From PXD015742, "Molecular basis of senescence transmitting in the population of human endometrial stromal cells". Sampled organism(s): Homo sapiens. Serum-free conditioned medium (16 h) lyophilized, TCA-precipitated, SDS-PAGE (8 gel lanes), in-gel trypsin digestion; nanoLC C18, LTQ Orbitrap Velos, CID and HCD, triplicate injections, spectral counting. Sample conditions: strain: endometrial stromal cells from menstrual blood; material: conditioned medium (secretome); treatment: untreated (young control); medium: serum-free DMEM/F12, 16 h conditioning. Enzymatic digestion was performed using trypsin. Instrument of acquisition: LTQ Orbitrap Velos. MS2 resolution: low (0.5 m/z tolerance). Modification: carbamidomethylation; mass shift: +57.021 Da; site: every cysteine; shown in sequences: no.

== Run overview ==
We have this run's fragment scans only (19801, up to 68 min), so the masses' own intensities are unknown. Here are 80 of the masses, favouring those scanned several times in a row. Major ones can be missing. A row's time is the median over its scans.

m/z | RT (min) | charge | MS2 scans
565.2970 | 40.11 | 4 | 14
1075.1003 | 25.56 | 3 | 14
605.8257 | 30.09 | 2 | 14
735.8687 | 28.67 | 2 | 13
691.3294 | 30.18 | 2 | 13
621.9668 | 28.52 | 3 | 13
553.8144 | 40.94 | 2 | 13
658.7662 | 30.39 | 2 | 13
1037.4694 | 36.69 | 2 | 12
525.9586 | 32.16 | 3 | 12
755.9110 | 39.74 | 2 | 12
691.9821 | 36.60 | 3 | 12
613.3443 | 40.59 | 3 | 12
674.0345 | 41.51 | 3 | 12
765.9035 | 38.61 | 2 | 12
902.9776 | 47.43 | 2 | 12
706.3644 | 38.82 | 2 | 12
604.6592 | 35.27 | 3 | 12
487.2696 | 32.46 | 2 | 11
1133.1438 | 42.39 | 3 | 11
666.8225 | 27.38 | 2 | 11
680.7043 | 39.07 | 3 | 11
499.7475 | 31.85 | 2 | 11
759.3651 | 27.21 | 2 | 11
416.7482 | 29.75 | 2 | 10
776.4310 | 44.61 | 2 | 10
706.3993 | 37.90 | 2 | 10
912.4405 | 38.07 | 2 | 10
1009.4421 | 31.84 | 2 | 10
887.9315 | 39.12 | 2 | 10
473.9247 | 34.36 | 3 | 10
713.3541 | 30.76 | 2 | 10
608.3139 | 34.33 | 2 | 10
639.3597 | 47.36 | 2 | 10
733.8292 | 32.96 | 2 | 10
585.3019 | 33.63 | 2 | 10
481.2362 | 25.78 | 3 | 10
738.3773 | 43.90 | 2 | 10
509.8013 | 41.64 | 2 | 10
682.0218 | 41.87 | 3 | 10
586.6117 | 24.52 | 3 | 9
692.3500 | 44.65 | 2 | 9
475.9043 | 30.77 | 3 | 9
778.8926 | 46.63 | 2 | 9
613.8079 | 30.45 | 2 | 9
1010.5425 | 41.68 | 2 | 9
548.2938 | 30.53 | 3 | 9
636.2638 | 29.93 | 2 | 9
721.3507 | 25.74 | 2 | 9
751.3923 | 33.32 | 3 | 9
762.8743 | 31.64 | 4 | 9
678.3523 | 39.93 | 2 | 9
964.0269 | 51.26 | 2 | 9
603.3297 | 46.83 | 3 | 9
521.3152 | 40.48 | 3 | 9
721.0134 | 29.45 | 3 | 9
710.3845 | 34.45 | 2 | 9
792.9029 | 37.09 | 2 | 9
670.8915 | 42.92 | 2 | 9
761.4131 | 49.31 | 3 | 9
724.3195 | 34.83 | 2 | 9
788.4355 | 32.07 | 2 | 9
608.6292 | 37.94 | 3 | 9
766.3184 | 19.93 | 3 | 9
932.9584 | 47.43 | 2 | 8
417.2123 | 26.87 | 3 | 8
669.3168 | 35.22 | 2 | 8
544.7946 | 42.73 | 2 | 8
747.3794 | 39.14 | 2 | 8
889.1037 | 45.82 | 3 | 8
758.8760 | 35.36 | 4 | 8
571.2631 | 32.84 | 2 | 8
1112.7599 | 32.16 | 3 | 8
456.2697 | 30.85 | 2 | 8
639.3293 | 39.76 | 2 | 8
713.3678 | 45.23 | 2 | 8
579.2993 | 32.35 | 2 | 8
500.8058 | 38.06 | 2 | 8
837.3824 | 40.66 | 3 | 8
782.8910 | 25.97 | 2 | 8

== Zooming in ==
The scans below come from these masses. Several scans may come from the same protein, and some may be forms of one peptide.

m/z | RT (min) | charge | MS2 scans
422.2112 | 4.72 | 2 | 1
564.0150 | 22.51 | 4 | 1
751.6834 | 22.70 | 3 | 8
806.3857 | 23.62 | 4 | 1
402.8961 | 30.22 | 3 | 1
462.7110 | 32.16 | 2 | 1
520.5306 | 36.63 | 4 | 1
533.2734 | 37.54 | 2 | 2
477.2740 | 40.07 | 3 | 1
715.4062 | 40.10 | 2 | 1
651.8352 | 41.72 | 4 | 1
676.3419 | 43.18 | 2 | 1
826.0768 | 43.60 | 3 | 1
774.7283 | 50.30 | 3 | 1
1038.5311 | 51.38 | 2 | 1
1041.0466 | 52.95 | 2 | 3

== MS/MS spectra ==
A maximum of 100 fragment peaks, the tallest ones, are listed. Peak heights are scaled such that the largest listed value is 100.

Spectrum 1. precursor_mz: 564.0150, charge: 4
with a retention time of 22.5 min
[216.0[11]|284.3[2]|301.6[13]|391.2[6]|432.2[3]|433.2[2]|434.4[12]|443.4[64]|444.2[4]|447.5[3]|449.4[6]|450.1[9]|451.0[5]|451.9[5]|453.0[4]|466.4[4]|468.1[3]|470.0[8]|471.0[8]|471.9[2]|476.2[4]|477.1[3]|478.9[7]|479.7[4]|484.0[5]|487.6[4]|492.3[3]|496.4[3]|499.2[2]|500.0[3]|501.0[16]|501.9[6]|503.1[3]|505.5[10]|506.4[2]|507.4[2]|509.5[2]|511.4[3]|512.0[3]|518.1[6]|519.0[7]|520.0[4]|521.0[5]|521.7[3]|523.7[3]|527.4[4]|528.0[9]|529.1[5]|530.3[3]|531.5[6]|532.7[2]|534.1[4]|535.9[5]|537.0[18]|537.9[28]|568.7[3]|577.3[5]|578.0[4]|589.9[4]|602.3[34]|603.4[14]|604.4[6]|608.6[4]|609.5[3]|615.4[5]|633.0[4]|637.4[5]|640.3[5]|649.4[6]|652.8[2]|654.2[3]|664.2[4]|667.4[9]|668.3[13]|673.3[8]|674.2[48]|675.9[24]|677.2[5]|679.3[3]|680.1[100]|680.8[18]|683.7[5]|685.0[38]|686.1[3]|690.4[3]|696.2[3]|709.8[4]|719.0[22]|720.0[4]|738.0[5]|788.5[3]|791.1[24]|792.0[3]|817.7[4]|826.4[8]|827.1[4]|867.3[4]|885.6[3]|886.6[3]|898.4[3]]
Plausible peptides: {"SQPPEKTEESPSAPDAPTCPK": "almost certain"}
Ions assigned: y4 505.5, y5 602.3, y5 2+ 301.6, y6 673.3, y7 788.5, y8 2+ 443.4, y19 3+ 680.1, b2 216.0, b6 667.4, b13 2+ 685.0, b15 2+ 791.1, y19-H2O 3+ 674.2, b13-H2O 2+ 675.9, y4 M+1 506.4, y5 M+1 603.4

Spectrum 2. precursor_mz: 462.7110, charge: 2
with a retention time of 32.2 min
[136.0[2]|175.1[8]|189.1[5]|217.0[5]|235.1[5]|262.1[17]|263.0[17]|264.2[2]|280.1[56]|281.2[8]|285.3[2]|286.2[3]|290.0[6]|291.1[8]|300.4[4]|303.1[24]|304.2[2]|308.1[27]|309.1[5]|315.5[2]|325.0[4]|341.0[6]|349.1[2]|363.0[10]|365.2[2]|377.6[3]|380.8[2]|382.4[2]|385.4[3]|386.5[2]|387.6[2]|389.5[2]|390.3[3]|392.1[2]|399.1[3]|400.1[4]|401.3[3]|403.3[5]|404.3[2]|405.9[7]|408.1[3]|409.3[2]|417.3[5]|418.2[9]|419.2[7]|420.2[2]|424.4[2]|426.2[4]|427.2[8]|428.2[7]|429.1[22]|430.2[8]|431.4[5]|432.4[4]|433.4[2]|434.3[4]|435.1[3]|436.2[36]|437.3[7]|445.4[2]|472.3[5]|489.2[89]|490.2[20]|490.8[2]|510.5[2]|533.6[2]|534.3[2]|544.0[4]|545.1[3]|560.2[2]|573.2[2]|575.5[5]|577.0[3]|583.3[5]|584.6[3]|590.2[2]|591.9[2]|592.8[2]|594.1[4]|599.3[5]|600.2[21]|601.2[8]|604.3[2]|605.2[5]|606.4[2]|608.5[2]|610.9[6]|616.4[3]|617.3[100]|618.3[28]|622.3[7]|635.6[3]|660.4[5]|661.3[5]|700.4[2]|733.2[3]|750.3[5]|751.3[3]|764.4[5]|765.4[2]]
Plausible peptides: {"CM[Oxidation]AGVQSR": "highly likely"}
Ions assigned: y1 175.1, y2 262.1, y4 489.2, y6 617.3, y7 764.4, b2 308.1, b4 436.2, b7 750.3, y6-H2O 599.3, y6-NH3 600.2, b2-H2O 290.0, b4-H2O 418.2, b7-NH3 733.2, a2 280.1, b4 M+1 437.3, y4 M+1 490.2, y6-NH3 M+1 601.2, y6 M+1 618.3, b7 M+1 751.3, y7 M+1 765.4

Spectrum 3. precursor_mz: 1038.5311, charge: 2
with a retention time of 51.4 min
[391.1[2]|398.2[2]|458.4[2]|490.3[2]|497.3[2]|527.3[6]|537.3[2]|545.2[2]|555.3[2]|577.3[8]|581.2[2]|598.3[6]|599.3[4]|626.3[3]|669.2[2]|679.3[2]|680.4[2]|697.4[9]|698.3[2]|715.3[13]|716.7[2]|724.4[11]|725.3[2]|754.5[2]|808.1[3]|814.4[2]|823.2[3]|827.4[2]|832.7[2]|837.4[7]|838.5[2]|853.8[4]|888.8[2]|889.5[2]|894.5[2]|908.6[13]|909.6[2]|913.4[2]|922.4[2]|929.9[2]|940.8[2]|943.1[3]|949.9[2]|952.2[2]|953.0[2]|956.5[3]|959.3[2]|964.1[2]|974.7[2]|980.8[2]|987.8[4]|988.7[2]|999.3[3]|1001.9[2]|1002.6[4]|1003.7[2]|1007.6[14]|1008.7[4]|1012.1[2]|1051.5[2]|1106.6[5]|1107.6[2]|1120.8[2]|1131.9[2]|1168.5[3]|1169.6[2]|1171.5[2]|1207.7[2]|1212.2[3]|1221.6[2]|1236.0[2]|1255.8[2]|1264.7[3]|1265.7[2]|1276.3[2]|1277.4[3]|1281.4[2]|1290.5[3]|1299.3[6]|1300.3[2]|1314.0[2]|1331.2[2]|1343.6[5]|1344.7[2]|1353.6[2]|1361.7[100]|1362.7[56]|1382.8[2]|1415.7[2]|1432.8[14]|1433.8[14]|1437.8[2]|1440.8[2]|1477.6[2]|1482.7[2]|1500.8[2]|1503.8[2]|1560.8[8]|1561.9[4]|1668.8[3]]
Plausible peptides: {"EAVSEGAAPGTVVALFSVTDR": "almost certain"}
Ions assigned: y4 490.3, y5 577.3, y6 724.4, y7 837.4, y8 908.6, y9 1007.6, y10 1106.6, y12 1264.7, y13 1361.7, y14 1432.8, y15 1503.8, y16 1560.8, b8 715.3, b13 1168.5, b7-H2O 626.3, b8-H2O 697.4, a6 545.2, y6 M+1 725.3, y7 M+1 838.5, y8 M+1 909.6, y9 M+1 1008.7, y10 M+1 1107.6, b13 M+1 1169.6, y12 M+1 1265.7, y13 M+1 1362.7, y14 M+1 1433.8, y16 M+1 1561.9

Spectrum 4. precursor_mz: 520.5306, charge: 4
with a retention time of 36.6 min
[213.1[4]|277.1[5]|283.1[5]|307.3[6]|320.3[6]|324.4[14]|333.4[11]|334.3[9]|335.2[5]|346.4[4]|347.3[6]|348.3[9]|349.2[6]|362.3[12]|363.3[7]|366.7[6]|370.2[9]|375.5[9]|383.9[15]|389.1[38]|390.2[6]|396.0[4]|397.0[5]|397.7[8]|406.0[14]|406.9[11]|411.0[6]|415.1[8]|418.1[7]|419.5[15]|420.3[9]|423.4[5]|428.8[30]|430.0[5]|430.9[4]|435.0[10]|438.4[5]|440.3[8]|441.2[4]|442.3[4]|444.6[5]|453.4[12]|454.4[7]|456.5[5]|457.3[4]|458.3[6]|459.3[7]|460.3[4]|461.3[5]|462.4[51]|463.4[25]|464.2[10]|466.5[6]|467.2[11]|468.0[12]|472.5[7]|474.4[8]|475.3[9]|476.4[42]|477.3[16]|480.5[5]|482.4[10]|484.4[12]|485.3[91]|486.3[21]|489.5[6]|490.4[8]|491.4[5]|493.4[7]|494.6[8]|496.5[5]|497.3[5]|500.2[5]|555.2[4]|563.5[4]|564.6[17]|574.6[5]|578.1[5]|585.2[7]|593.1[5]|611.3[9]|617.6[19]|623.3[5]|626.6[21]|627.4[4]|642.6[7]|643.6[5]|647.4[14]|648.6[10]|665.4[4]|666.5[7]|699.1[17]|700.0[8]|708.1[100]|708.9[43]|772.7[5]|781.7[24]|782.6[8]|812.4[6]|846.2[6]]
Plausible peptides: {"HIGNPEYLM[Oxidation]KRIPQNPR": "about even"}
Ions assigned: y5 611.3

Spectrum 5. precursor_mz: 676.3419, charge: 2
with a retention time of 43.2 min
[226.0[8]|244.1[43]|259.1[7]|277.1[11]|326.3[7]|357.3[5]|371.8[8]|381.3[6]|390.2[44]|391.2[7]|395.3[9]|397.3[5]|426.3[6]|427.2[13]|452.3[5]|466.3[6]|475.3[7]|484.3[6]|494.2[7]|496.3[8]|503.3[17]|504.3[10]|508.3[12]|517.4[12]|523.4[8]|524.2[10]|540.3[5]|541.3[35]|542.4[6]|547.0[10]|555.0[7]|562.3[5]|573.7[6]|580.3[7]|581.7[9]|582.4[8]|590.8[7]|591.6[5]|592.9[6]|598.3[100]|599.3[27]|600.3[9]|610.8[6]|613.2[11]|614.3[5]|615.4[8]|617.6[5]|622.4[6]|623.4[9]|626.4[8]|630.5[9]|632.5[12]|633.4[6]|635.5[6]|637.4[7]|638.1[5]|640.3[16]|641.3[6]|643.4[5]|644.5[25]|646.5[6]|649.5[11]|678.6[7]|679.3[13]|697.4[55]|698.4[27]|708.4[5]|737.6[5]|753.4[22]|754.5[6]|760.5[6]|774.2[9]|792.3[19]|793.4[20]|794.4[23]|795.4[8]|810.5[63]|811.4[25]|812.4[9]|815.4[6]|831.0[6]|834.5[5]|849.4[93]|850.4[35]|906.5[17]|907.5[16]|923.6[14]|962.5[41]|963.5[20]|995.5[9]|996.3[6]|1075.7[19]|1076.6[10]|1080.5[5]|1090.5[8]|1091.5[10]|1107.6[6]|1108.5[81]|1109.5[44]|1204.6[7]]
Plausible peptides: {"M[Oxidation]ELLGCQFIPK": "almost certain"}
Ions assigned: y2 244.1, y3 357.3, y4 504.3, y6 792.3, y7 849.4, y8 962.5, y9 1075.7, y10 1204.6, b2 277.1, b3 390.2, b4 503.3, b8 995.5, b9 1108.5, y2-H2O 226.0, y5-NH3 615.4, b2-H2O 259.1, b9-H2O 1090.5, b9-NH3 1091.5, a4 475.3, b3 M+1 391.2, y7 M+1 850.4, y8 M+1 963.5, b8 M+1 996.3, y9 M+1 1076.6, b9 M+1 1109.5

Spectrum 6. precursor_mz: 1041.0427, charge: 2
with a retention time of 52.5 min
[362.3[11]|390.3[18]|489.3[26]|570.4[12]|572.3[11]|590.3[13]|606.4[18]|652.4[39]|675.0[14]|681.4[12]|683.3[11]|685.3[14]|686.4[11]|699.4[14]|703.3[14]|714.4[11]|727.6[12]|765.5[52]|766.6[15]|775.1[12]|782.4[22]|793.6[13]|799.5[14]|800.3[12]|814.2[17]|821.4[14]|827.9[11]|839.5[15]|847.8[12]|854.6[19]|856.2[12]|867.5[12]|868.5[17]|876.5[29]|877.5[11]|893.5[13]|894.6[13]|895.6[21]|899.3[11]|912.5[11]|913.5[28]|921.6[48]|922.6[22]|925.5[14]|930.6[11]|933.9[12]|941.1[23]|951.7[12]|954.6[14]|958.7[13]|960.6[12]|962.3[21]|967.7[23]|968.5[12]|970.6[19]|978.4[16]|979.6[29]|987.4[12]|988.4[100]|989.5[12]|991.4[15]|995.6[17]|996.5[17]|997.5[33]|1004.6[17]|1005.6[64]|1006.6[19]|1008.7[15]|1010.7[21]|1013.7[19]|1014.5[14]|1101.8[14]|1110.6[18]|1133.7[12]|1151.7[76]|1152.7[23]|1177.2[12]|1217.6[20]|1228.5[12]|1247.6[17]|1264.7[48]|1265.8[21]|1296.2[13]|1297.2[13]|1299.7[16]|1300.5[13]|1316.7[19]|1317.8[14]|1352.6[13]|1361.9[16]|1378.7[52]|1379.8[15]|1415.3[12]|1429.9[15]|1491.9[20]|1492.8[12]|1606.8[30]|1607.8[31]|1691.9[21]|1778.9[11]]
Plausible peptides: {"TPYLDLNLETGVLYVNEK": "almost certain"}
Ions assigned: y3 390.3, y4 489.3, y5 652.4, y6 765.5, y8 921.6, y10 1151.7, y11 1264.7, y12 1378.7, y13 1491.9, y14 1606.8, b3 362.3, b5 590.3, b6 703.3, b8 930.6, b11 1217.6, b12 1316.7, b13 1429.9, b15 1691.9, y9-H2O 1004.6, y9-NH3 1005.6, b5-H2O 572.3, b6-H2O 685.3, b7-H2O 799.5, b8-H2O 912.5, b8-NH3 913.5, b12-NH3 1299.7, y6 M+1 766.6, y8 M+1 922.6, y9-NH3 M+1 1006.6, y10 M+1 1152.7, y11 M+1 1265.8, b12 M+1 1317.8, y12 M+1 1379.8, y13 M+1 1492.8, y14 M+1 1607.8

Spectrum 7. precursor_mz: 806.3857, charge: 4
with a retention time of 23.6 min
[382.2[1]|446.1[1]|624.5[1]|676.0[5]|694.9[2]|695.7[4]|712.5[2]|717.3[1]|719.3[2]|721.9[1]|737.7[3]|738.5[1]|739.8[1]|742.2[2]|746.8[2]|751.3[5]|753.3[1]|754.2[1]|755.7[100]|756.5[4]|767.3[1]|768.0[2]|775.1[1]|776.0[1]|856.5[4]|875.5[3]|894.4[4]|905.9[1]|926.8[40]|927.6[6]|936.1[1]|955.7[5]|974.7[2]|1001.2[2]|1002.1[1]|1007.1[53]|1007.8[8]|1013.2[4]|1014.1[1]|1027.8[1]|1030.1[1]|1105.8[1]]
Plausible peptides: {"HEDGTQSDSEDPLAKAASAAGVPLEASGEQVR": "about even"}
Ions assigned: y8 875.5, b7 755.7, b7-H2O 737.7, b7-H2O M+1 738.5, b7 M+1 756.5

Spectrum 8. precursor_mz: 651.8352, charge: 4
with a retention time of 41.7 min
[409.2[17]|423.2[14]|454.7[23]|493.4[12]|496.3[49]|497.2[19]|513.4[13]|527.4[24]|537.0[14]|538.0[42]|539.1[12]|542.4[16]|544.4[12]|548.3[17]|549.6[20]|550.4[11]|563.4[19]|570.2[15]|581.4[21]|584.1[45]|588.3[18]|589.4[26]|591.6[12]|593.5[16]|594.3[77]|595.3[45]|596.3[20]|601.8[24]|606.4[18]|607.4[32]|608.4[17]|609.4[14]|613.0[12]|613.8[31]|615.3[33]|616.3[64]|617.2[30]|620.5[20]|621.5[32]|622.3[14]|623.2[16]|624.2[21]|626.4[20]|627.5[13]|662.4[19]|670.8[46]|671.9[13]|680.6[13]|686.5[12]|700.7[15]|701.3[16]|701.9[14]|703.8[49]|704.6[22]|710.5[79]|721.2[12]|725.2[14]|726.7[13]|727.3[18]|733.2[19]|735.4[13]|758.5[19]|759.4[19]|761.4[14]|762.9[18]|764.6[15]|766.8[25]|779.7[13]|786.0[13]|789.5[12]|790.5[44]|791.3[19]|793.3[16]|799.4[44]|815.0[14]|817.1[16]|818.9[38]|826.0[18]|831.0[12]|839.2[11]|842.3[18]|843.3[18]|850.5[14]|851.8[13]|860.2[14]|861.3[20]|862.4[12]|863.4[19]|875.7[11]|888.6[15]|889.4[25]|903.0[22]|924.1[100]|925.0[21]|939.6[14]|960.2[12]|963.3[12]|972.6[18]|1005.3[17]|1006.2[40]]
Plausible peptides: {"KITGIITTGSTMVEHNYYVSAYR": "almost certain"}
Ions assigned: y3 409.2, y4 496.3, y6 758.5, y13 2+ 817.1, y16 2+ 939.6, b5 513.4, b6 626.4, b10 972.6, b17 2+ 924.1, b18 3+ 670.8, b19 3+ 703.8, y4 M+1 497.2

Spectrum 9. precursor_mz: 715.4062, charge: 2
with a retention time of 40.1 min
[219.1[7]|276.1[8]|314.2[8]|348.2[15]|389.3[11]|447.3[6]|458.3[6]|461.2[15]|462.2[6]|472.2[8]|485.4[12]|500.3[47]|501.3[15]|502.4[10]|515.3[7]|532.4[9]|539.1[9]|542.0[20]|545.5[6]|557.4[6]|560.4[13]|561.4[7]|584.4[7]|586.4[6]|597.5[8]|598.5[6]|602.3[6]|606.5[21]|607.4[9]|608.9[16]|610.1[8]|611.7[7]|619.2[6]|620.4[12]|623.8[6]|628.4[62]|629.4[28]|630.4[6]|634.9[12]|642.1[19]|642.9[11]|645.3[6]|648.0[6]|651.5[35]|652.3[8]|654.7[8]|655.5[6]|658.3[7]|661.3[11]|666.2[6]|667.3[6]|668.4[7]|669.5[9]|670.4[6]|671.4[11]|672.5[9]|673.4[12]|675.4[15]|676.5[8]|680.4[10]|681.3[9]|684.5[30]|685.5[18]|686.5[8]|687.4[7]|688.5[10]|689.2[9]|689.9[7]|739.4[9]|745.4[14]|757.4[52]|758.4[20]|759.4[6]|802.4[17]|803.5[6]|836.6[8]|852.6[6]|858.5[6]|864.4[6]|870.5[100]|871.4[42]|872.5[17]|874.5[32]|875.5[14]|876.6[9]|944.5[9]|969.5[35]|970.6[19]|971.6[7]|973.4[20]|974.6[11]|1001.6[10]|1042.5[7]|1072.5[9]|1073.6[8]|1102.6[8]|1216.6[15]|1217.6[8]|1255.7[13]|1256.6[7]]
Plausible peptides: {"FAELVLEKPLDR": "almost certain"}
Ions assigned: y4 500.3, y5 628.4, y6 757.4, y7 870.5, y8 969.5, y8 2+ 485.4, y9 2+ 542.0, y10 2+ 606.5, y11 2+ 642.1, b2 219.1, b3 348.2, b4 461.2, b5 560.4, b6 673.4, b7 802.4, b11 1255.7, y6-H2O 739.4, b4 M+1 462.2, y4 M+1 501.3, b5 M+1 561.4, y5 M+1 629.4, y6 M+1 758.4, b7 M+1 803.5, y7 M+1 871.4, y8 M+1 970.6, b11 M+1 1256.6

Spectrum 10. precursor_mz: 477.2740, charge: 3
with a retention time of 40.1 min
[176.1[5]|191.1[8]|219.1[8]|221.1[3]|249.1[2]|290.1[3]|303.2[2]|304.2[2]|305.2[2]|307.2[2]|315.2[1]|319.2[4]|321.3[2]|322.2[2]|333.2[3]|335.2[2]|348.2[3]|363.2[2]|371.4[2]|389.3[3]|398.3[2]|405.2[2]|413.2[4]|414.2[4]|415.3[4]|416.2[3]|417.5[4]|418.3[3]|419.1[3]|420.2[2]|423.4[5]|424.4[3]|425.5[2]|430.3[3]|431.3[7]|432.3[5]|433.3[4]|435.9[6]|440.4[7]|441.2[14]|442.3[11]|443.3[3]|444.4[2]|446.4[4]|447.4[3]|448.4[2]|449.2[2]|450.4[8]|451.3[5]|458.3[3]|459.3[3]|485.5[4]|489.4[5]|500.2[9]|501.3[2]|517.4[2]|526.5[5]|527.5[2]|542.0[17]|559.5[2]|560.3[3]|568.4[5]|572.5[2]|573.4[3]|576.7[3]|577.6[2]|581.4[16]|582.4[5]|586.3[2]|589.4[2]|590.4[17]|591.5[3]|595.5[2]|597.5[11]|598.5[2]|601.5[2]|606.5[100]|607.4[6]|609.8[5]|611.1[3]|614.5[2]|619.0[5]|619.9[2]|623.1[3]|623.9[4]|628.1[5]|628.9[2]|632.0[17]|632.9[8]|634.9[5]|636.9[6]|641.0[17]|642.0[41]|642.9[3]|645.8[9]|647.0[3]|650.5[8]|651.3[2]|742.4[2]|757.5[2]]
Same neutral mass as scan 9, at another charge and at about the same time. The peaks in common include scan 9's b2, b3, b5, y4, y9 2+, y10 2+ and y11 2+.
Plausible peptides: {"FAELVLEKPLDR": "almost certain"}
Ions assigned: y2 290.1, y4 500.2, y9 2+ 542.0, y10 2+ 606.5, y11 2+ 642.0, b2 219.1, b3 348.2, b5 560.3, y10-H2O 2+ 597.5, y4 M+1 501.3

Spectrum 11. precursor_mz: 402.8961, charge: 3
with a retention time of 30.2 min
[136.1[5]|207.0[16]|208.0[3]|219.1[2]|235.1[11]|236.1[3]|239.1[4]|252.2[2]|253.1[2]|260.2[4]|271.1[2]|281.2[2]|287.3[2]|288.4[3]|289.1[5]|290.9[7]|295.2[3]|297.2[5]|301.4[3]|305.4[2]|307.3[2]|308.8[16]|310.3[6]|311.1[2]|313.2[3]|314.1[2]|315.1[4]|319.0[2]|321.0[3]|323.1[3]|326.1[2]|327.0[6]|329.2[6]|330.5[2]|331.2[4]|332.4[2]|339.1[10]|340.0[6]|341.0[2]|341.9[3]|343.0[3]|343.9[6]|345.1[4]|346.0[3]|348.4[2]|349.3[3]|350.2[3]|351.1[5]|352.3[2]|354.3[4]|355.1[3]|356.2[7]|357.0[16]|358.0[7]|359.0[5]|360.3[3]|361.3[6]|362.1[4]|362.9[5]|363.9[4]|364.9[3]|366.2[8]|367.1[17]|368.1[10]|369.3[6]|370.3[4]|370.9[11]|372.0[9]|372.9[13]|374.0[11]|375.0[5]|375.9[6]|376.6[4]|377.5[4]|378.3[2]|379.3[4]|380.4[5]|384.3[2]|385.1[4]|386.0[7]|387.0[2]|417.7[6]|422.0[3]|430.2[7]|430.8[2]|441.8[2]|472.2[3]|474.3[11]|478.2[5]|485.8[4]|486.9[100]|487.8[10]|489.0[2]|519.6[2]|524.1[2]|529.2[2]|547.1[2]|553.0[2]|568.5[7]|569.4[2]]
Plausible peptides: {"SATIVM[Oxidation]LTNLK": "about even"}
Ions assigned: b7 2+ 367.1, y8 2+ or b9 2+ 474.3

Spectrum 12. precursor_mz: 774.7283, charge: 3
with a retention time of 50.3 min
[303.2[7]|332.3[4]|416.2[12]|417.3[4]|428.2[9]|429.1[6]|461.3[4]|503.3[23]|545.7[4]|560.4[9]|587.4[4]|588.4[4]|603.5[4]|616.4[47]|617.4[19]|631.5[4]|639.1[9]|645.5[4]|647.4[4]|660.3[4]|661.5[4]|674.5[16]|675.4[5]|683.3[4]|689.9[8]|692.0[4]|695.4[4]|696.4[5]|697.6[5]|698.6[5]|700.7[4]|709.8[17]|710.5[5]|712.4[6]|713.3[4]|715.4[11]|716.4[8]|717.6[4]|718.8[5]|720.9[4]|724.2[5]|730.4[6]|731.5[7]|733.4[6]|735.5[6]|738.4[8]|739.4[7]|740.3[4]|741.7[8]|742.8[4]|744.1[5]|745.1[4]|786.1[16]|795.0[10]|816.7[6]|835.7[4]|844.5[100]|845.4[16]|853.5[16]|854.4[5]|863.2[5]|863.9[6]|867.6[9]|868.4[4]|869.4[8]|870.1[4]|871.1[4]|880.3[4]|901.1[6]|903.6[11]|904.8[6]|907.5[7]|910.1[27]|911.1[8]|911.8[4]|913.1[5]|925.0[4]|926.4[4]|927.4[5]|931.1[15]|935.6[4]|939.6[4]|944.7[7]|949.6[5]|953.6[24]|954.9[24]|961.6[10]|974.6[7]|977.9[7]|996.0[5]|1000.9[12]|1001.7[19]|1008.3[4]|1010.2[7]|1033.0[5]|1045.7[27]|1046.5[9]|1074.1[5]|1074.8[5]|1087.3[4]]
Plausible peptides: {"AFLEVNEEGSEAAASTVISIAGR at M+1": "highly likely", "SQISSLSSTERGIRSEMGQLR": "less likely"}
Another sequence also explains some of the peaks.
Ions assigned (best match): y3 303.2, y4 416.2, y5 503.3, y6 616.4, y7 715.4, y9 903.6, y10 974.6, y15 2+ 695.4, y19 2+ 931.1, b3 332.3, b4 461.3, b5 560.4, b12 2+ 639.1, b14 2+ 709.8, b17 2+ 853.5, b18 2+ 910.1, b19 2+ 953.6, b16-H2O 2+ 795.0, b17-H2O 2+ 844.5, b13 2+ or b6 674.5, b21 2+ or y11 1045.7, y4 M+1 417.3, y6 M+1 617.4, y9 M+1 904.8

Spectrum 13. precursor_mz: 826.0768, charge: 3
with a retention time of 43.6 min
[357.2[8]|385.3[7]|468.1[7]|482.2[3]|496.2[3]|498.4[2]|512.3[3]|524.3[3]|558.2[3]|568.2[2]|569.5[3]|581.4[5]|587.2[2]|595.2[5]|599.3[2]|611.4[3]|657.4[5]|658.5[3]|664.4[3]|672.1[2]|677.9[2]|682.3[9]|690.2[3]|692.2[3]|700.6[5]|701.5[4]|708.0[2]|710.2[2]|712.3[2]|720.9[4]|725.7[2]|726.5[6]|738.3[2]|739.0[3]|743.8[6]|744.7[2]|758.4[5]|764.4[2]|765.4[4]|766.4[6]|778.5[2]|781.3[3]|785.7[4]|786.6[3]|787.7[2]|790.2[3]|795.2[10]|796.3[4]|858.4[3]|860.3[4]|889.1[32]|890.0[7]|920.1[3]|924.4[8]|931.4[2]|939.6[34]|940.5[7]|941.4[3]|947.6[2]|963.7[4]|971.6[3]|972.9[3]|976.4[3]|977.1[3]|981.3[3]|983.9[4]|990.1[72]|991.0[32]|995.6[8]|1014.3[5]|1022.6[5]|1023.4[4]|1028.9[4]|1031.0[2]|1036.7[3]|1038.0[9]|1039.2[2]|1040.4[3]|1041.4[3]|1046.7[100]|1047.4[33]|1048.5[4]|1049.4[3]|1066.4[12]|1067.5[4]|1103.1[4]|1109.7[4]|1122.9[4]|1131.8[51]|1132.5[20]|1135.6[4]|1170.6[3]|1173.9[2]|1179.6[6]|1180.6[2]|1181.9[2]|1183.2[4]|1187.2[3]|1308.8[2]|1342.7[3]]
Against scan 8, this peptide measures about 128.10 Da lighter. The peaks in common include that scan's y4, y6 and y16 2+. Shifted by that mass: that scan's b5 to 385.3 (b4 here), b6 to 498.4 (b5 here).
Plausible peptides: {"ITGIITTGSTMVEHNYYVSAYR": "almost certain"}
Ions assigned: y4 496.2, y5 595.2, y6 758.4, y15 2+ 889.1, y16 2+ 939.6, y17 2+ 990.1, y18 2+ 1046.7, y20 2+ 1131.8, b4 385.3, b5 498.4, b6 599.3, b7-H2O 682.3

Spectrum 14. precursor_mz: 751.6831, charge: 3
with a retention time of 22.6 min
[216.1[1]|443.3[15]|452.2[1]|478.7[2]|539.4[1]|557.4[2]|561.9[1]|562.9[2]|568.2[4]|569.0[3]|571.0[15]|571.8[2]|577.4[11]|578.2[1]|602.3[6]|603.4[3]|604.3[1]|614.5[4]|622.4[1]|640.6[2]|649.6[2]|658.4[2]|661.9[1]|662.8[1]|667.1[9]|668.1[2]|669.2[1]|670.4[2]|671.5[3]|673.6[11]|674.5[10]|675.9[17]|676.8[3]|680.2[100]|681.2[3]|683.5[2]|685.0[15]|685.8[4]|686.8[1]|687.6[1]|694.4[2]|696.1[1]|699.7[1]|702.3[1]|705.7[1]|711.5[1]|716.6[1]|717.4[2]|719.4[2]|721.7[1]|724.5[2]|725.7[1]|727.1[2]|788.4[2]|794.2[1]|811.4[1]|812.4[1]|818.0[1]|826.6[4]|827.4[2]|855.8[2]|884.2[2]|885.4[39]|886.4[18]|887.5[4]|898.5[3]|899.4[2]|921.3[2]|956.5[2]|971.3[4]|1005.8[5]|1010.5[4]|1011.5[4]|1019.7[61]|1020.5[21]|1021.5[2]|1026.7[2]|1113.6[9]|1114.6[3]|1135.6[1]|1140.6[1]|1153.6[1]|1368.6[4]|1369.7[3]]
The same neutral mass as scan 1, in a different charge state and at about the same time. Recurring here: scan 1's b13 2+, y5, y8 2+ and y19 3+.
Plausible peptides: {"SQPPEKTEESPSAPDAPTCPK": "almost certain"}
Ions assigned: y5 602.3, y8 885.4, y8 2+ 443.3, y11 2+ 571.0, y12 2+ 614.5, y18 2+ 971.3, y19 2+ 1019.7, y19 3+ 680.2, b10 1113.6, b13 1368.6, b13 2+ 685.0, b16 2+ 826.6, y19-H2O 2+ 1010.5, b13-H2O 2+ 675.9, b14-H2O 2+ 724.5, y5 M+1 603.4, y8 M+1 886.4, b10 M+1 1114.6, b13 M+1 1369.7

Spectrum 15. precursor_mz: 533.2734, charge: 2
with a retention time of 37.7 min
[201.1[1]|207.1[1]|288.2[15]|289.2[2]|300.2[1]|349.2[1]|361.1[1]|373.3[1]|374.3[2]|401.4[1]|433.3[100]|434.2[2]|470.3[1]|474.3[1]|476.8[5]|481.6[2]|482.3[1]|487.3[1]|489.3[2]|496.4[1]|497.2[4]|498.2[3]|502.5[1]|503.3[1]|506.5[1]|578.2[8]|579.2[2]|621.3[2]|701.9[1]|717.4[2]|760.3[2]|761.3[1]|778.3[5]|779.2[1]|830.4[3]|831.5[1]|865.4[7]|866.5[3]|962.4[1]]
Plausible peptides: {"SLSLTSENSK": "highly likely", "LSPFM[Oxidation]ADIR": "less likely"}
Another sequence also explains some of the peaks.
Ions assigned (best match): y7 778.3, y8 865.4, y8 2+ 433.3, b3 288.2, y7-H2O 760.3, y7 M+1 779.2, y8 M+1 866.5

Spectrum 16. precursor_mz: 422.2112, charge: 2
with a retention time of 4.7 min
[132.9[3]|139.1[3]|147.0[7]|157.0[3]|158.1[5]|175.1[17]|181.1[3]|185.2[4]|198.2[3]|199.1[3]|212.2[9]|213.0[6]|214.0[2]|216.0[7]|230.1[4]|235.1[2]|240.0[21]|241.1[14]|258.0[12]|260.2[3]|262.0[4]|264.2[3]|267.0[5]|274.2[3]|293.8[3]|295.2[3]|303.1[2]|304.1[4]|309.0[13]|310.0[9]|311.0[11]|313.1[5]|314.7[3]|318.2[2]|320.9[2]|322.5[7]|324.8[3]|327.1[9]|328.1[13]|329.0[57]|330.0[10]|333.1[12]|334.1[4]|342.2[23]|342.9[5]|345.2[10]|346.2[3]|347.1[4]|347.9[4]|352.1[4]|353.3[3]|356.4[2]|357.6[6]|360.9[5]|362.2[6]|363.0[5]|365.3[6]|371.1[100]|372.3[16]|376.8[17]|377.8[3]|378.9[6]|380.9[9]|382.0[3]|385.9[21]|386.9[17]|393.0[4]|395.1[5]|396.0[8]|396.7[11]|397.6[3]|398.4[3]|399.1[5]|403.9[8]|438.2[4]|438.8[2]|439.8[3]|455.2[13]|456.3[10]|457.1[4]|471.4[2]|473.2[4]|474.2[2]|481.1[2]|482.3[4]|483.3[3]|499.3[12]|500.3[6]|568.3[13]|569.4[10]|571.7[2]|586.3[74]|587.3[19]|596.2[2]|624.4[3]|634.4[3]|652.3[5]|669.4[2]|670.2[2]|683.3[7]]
Plausible peptides: {"CPSQPVR": "almost certain"}
Ions assigned: y1 175.1, y2 274.2, y3 371.1, y4 499.3, y5 586.3, y6 2+ 342.2, b2 258.0, b3 345.2, b4 473.2, y1-H2O 157.0, y1-NH3 158.1, y5-H2O 568.3, b2-H2O 240.0, b3-H2O 327.1, b4-H2O 455.2, a2 230.1, y3 M+1 372.3, b4 M+1 474.2, y5 M+1 587.3

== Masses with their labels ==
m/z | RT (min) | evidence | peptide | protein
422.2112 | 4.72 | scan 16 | CPSQPVR | PCOLCE
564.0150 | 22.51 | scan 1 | SQPPEKTEESPSAPDAPTCPK | PCOLCE
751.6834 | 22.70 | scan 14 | SQPPEKTEESPSAPDAPTCPK | PCOLCE
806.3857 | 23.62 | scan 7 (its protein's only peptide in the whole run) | HEDGTQSDSEDPLAKAASAAGVPLEASGEQVR (only a guess) | CEP170B, if the peptide is right (rests on one peptide)
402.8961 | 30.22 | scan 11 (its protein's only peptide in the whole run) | SATIVM[Oxidation]LTNLK (only a guess) | PTPRE, if the peptide is right (rests on one peptide)
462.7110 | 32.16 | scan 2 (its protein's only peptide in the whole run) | CM[Oxidation]AGVQSR | RBP1 (rests on one peptide)
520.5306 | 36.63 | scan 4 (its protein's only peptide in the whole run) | HIGNPEYLM[Oxidation]KRIPQNPR (only a guess) | CEP41, if the peptide is right (rests on one peptide)
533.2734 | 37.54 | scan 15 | SLSLTSENSK | LRRIQ1
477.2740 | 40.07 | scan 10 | FAELVLEKPLDR | PCDH10
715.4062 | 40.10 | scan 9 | FAELVLEKPLDR | PCDH10
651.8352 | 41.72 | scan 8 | KITGIITTGSTMVEHNYYVSAYR | DCBLD2
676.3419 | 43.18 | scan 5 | M[Oxidation]ELLGCQFIPK | DCBLD2
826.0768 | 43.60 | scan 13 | ITGIITTGSTMVEHNYYVSAYR | DCBLD2
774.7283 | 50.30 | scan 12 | AFLEVNEEGSEAAASTVISIAGR at M+1 | -
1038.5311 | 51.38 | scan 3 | EAVSEGAAPGTVVALFSVTDR | PCDH10
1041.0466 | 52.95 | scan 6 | TPYLDLNLETGVLYVNEK | PCDH10

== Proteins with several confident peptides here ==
- Scans 1, 14 and 16: 2 peptides of Procollagen C-endopeptidase enhancer 1 (PCOLCE, Q15113). These scans cover residues 300-320 and 437-443 of its 449 residues.
- Scans 3, 6, 9 and 10: 3 peptides of Protocadherin-10 (PCDH10, Q9P2E7). These scans cover residues 61-78, 180-191 and 365-385 of its 1040 residues.
- Scans 5, 8 and 13: 3 peptides of Discoidin, CUB and LCCL domain-containing protein 2 (DCBLD2, Q96PD2). These scans cover residues 360-382 and 444-454 of its 775 residues.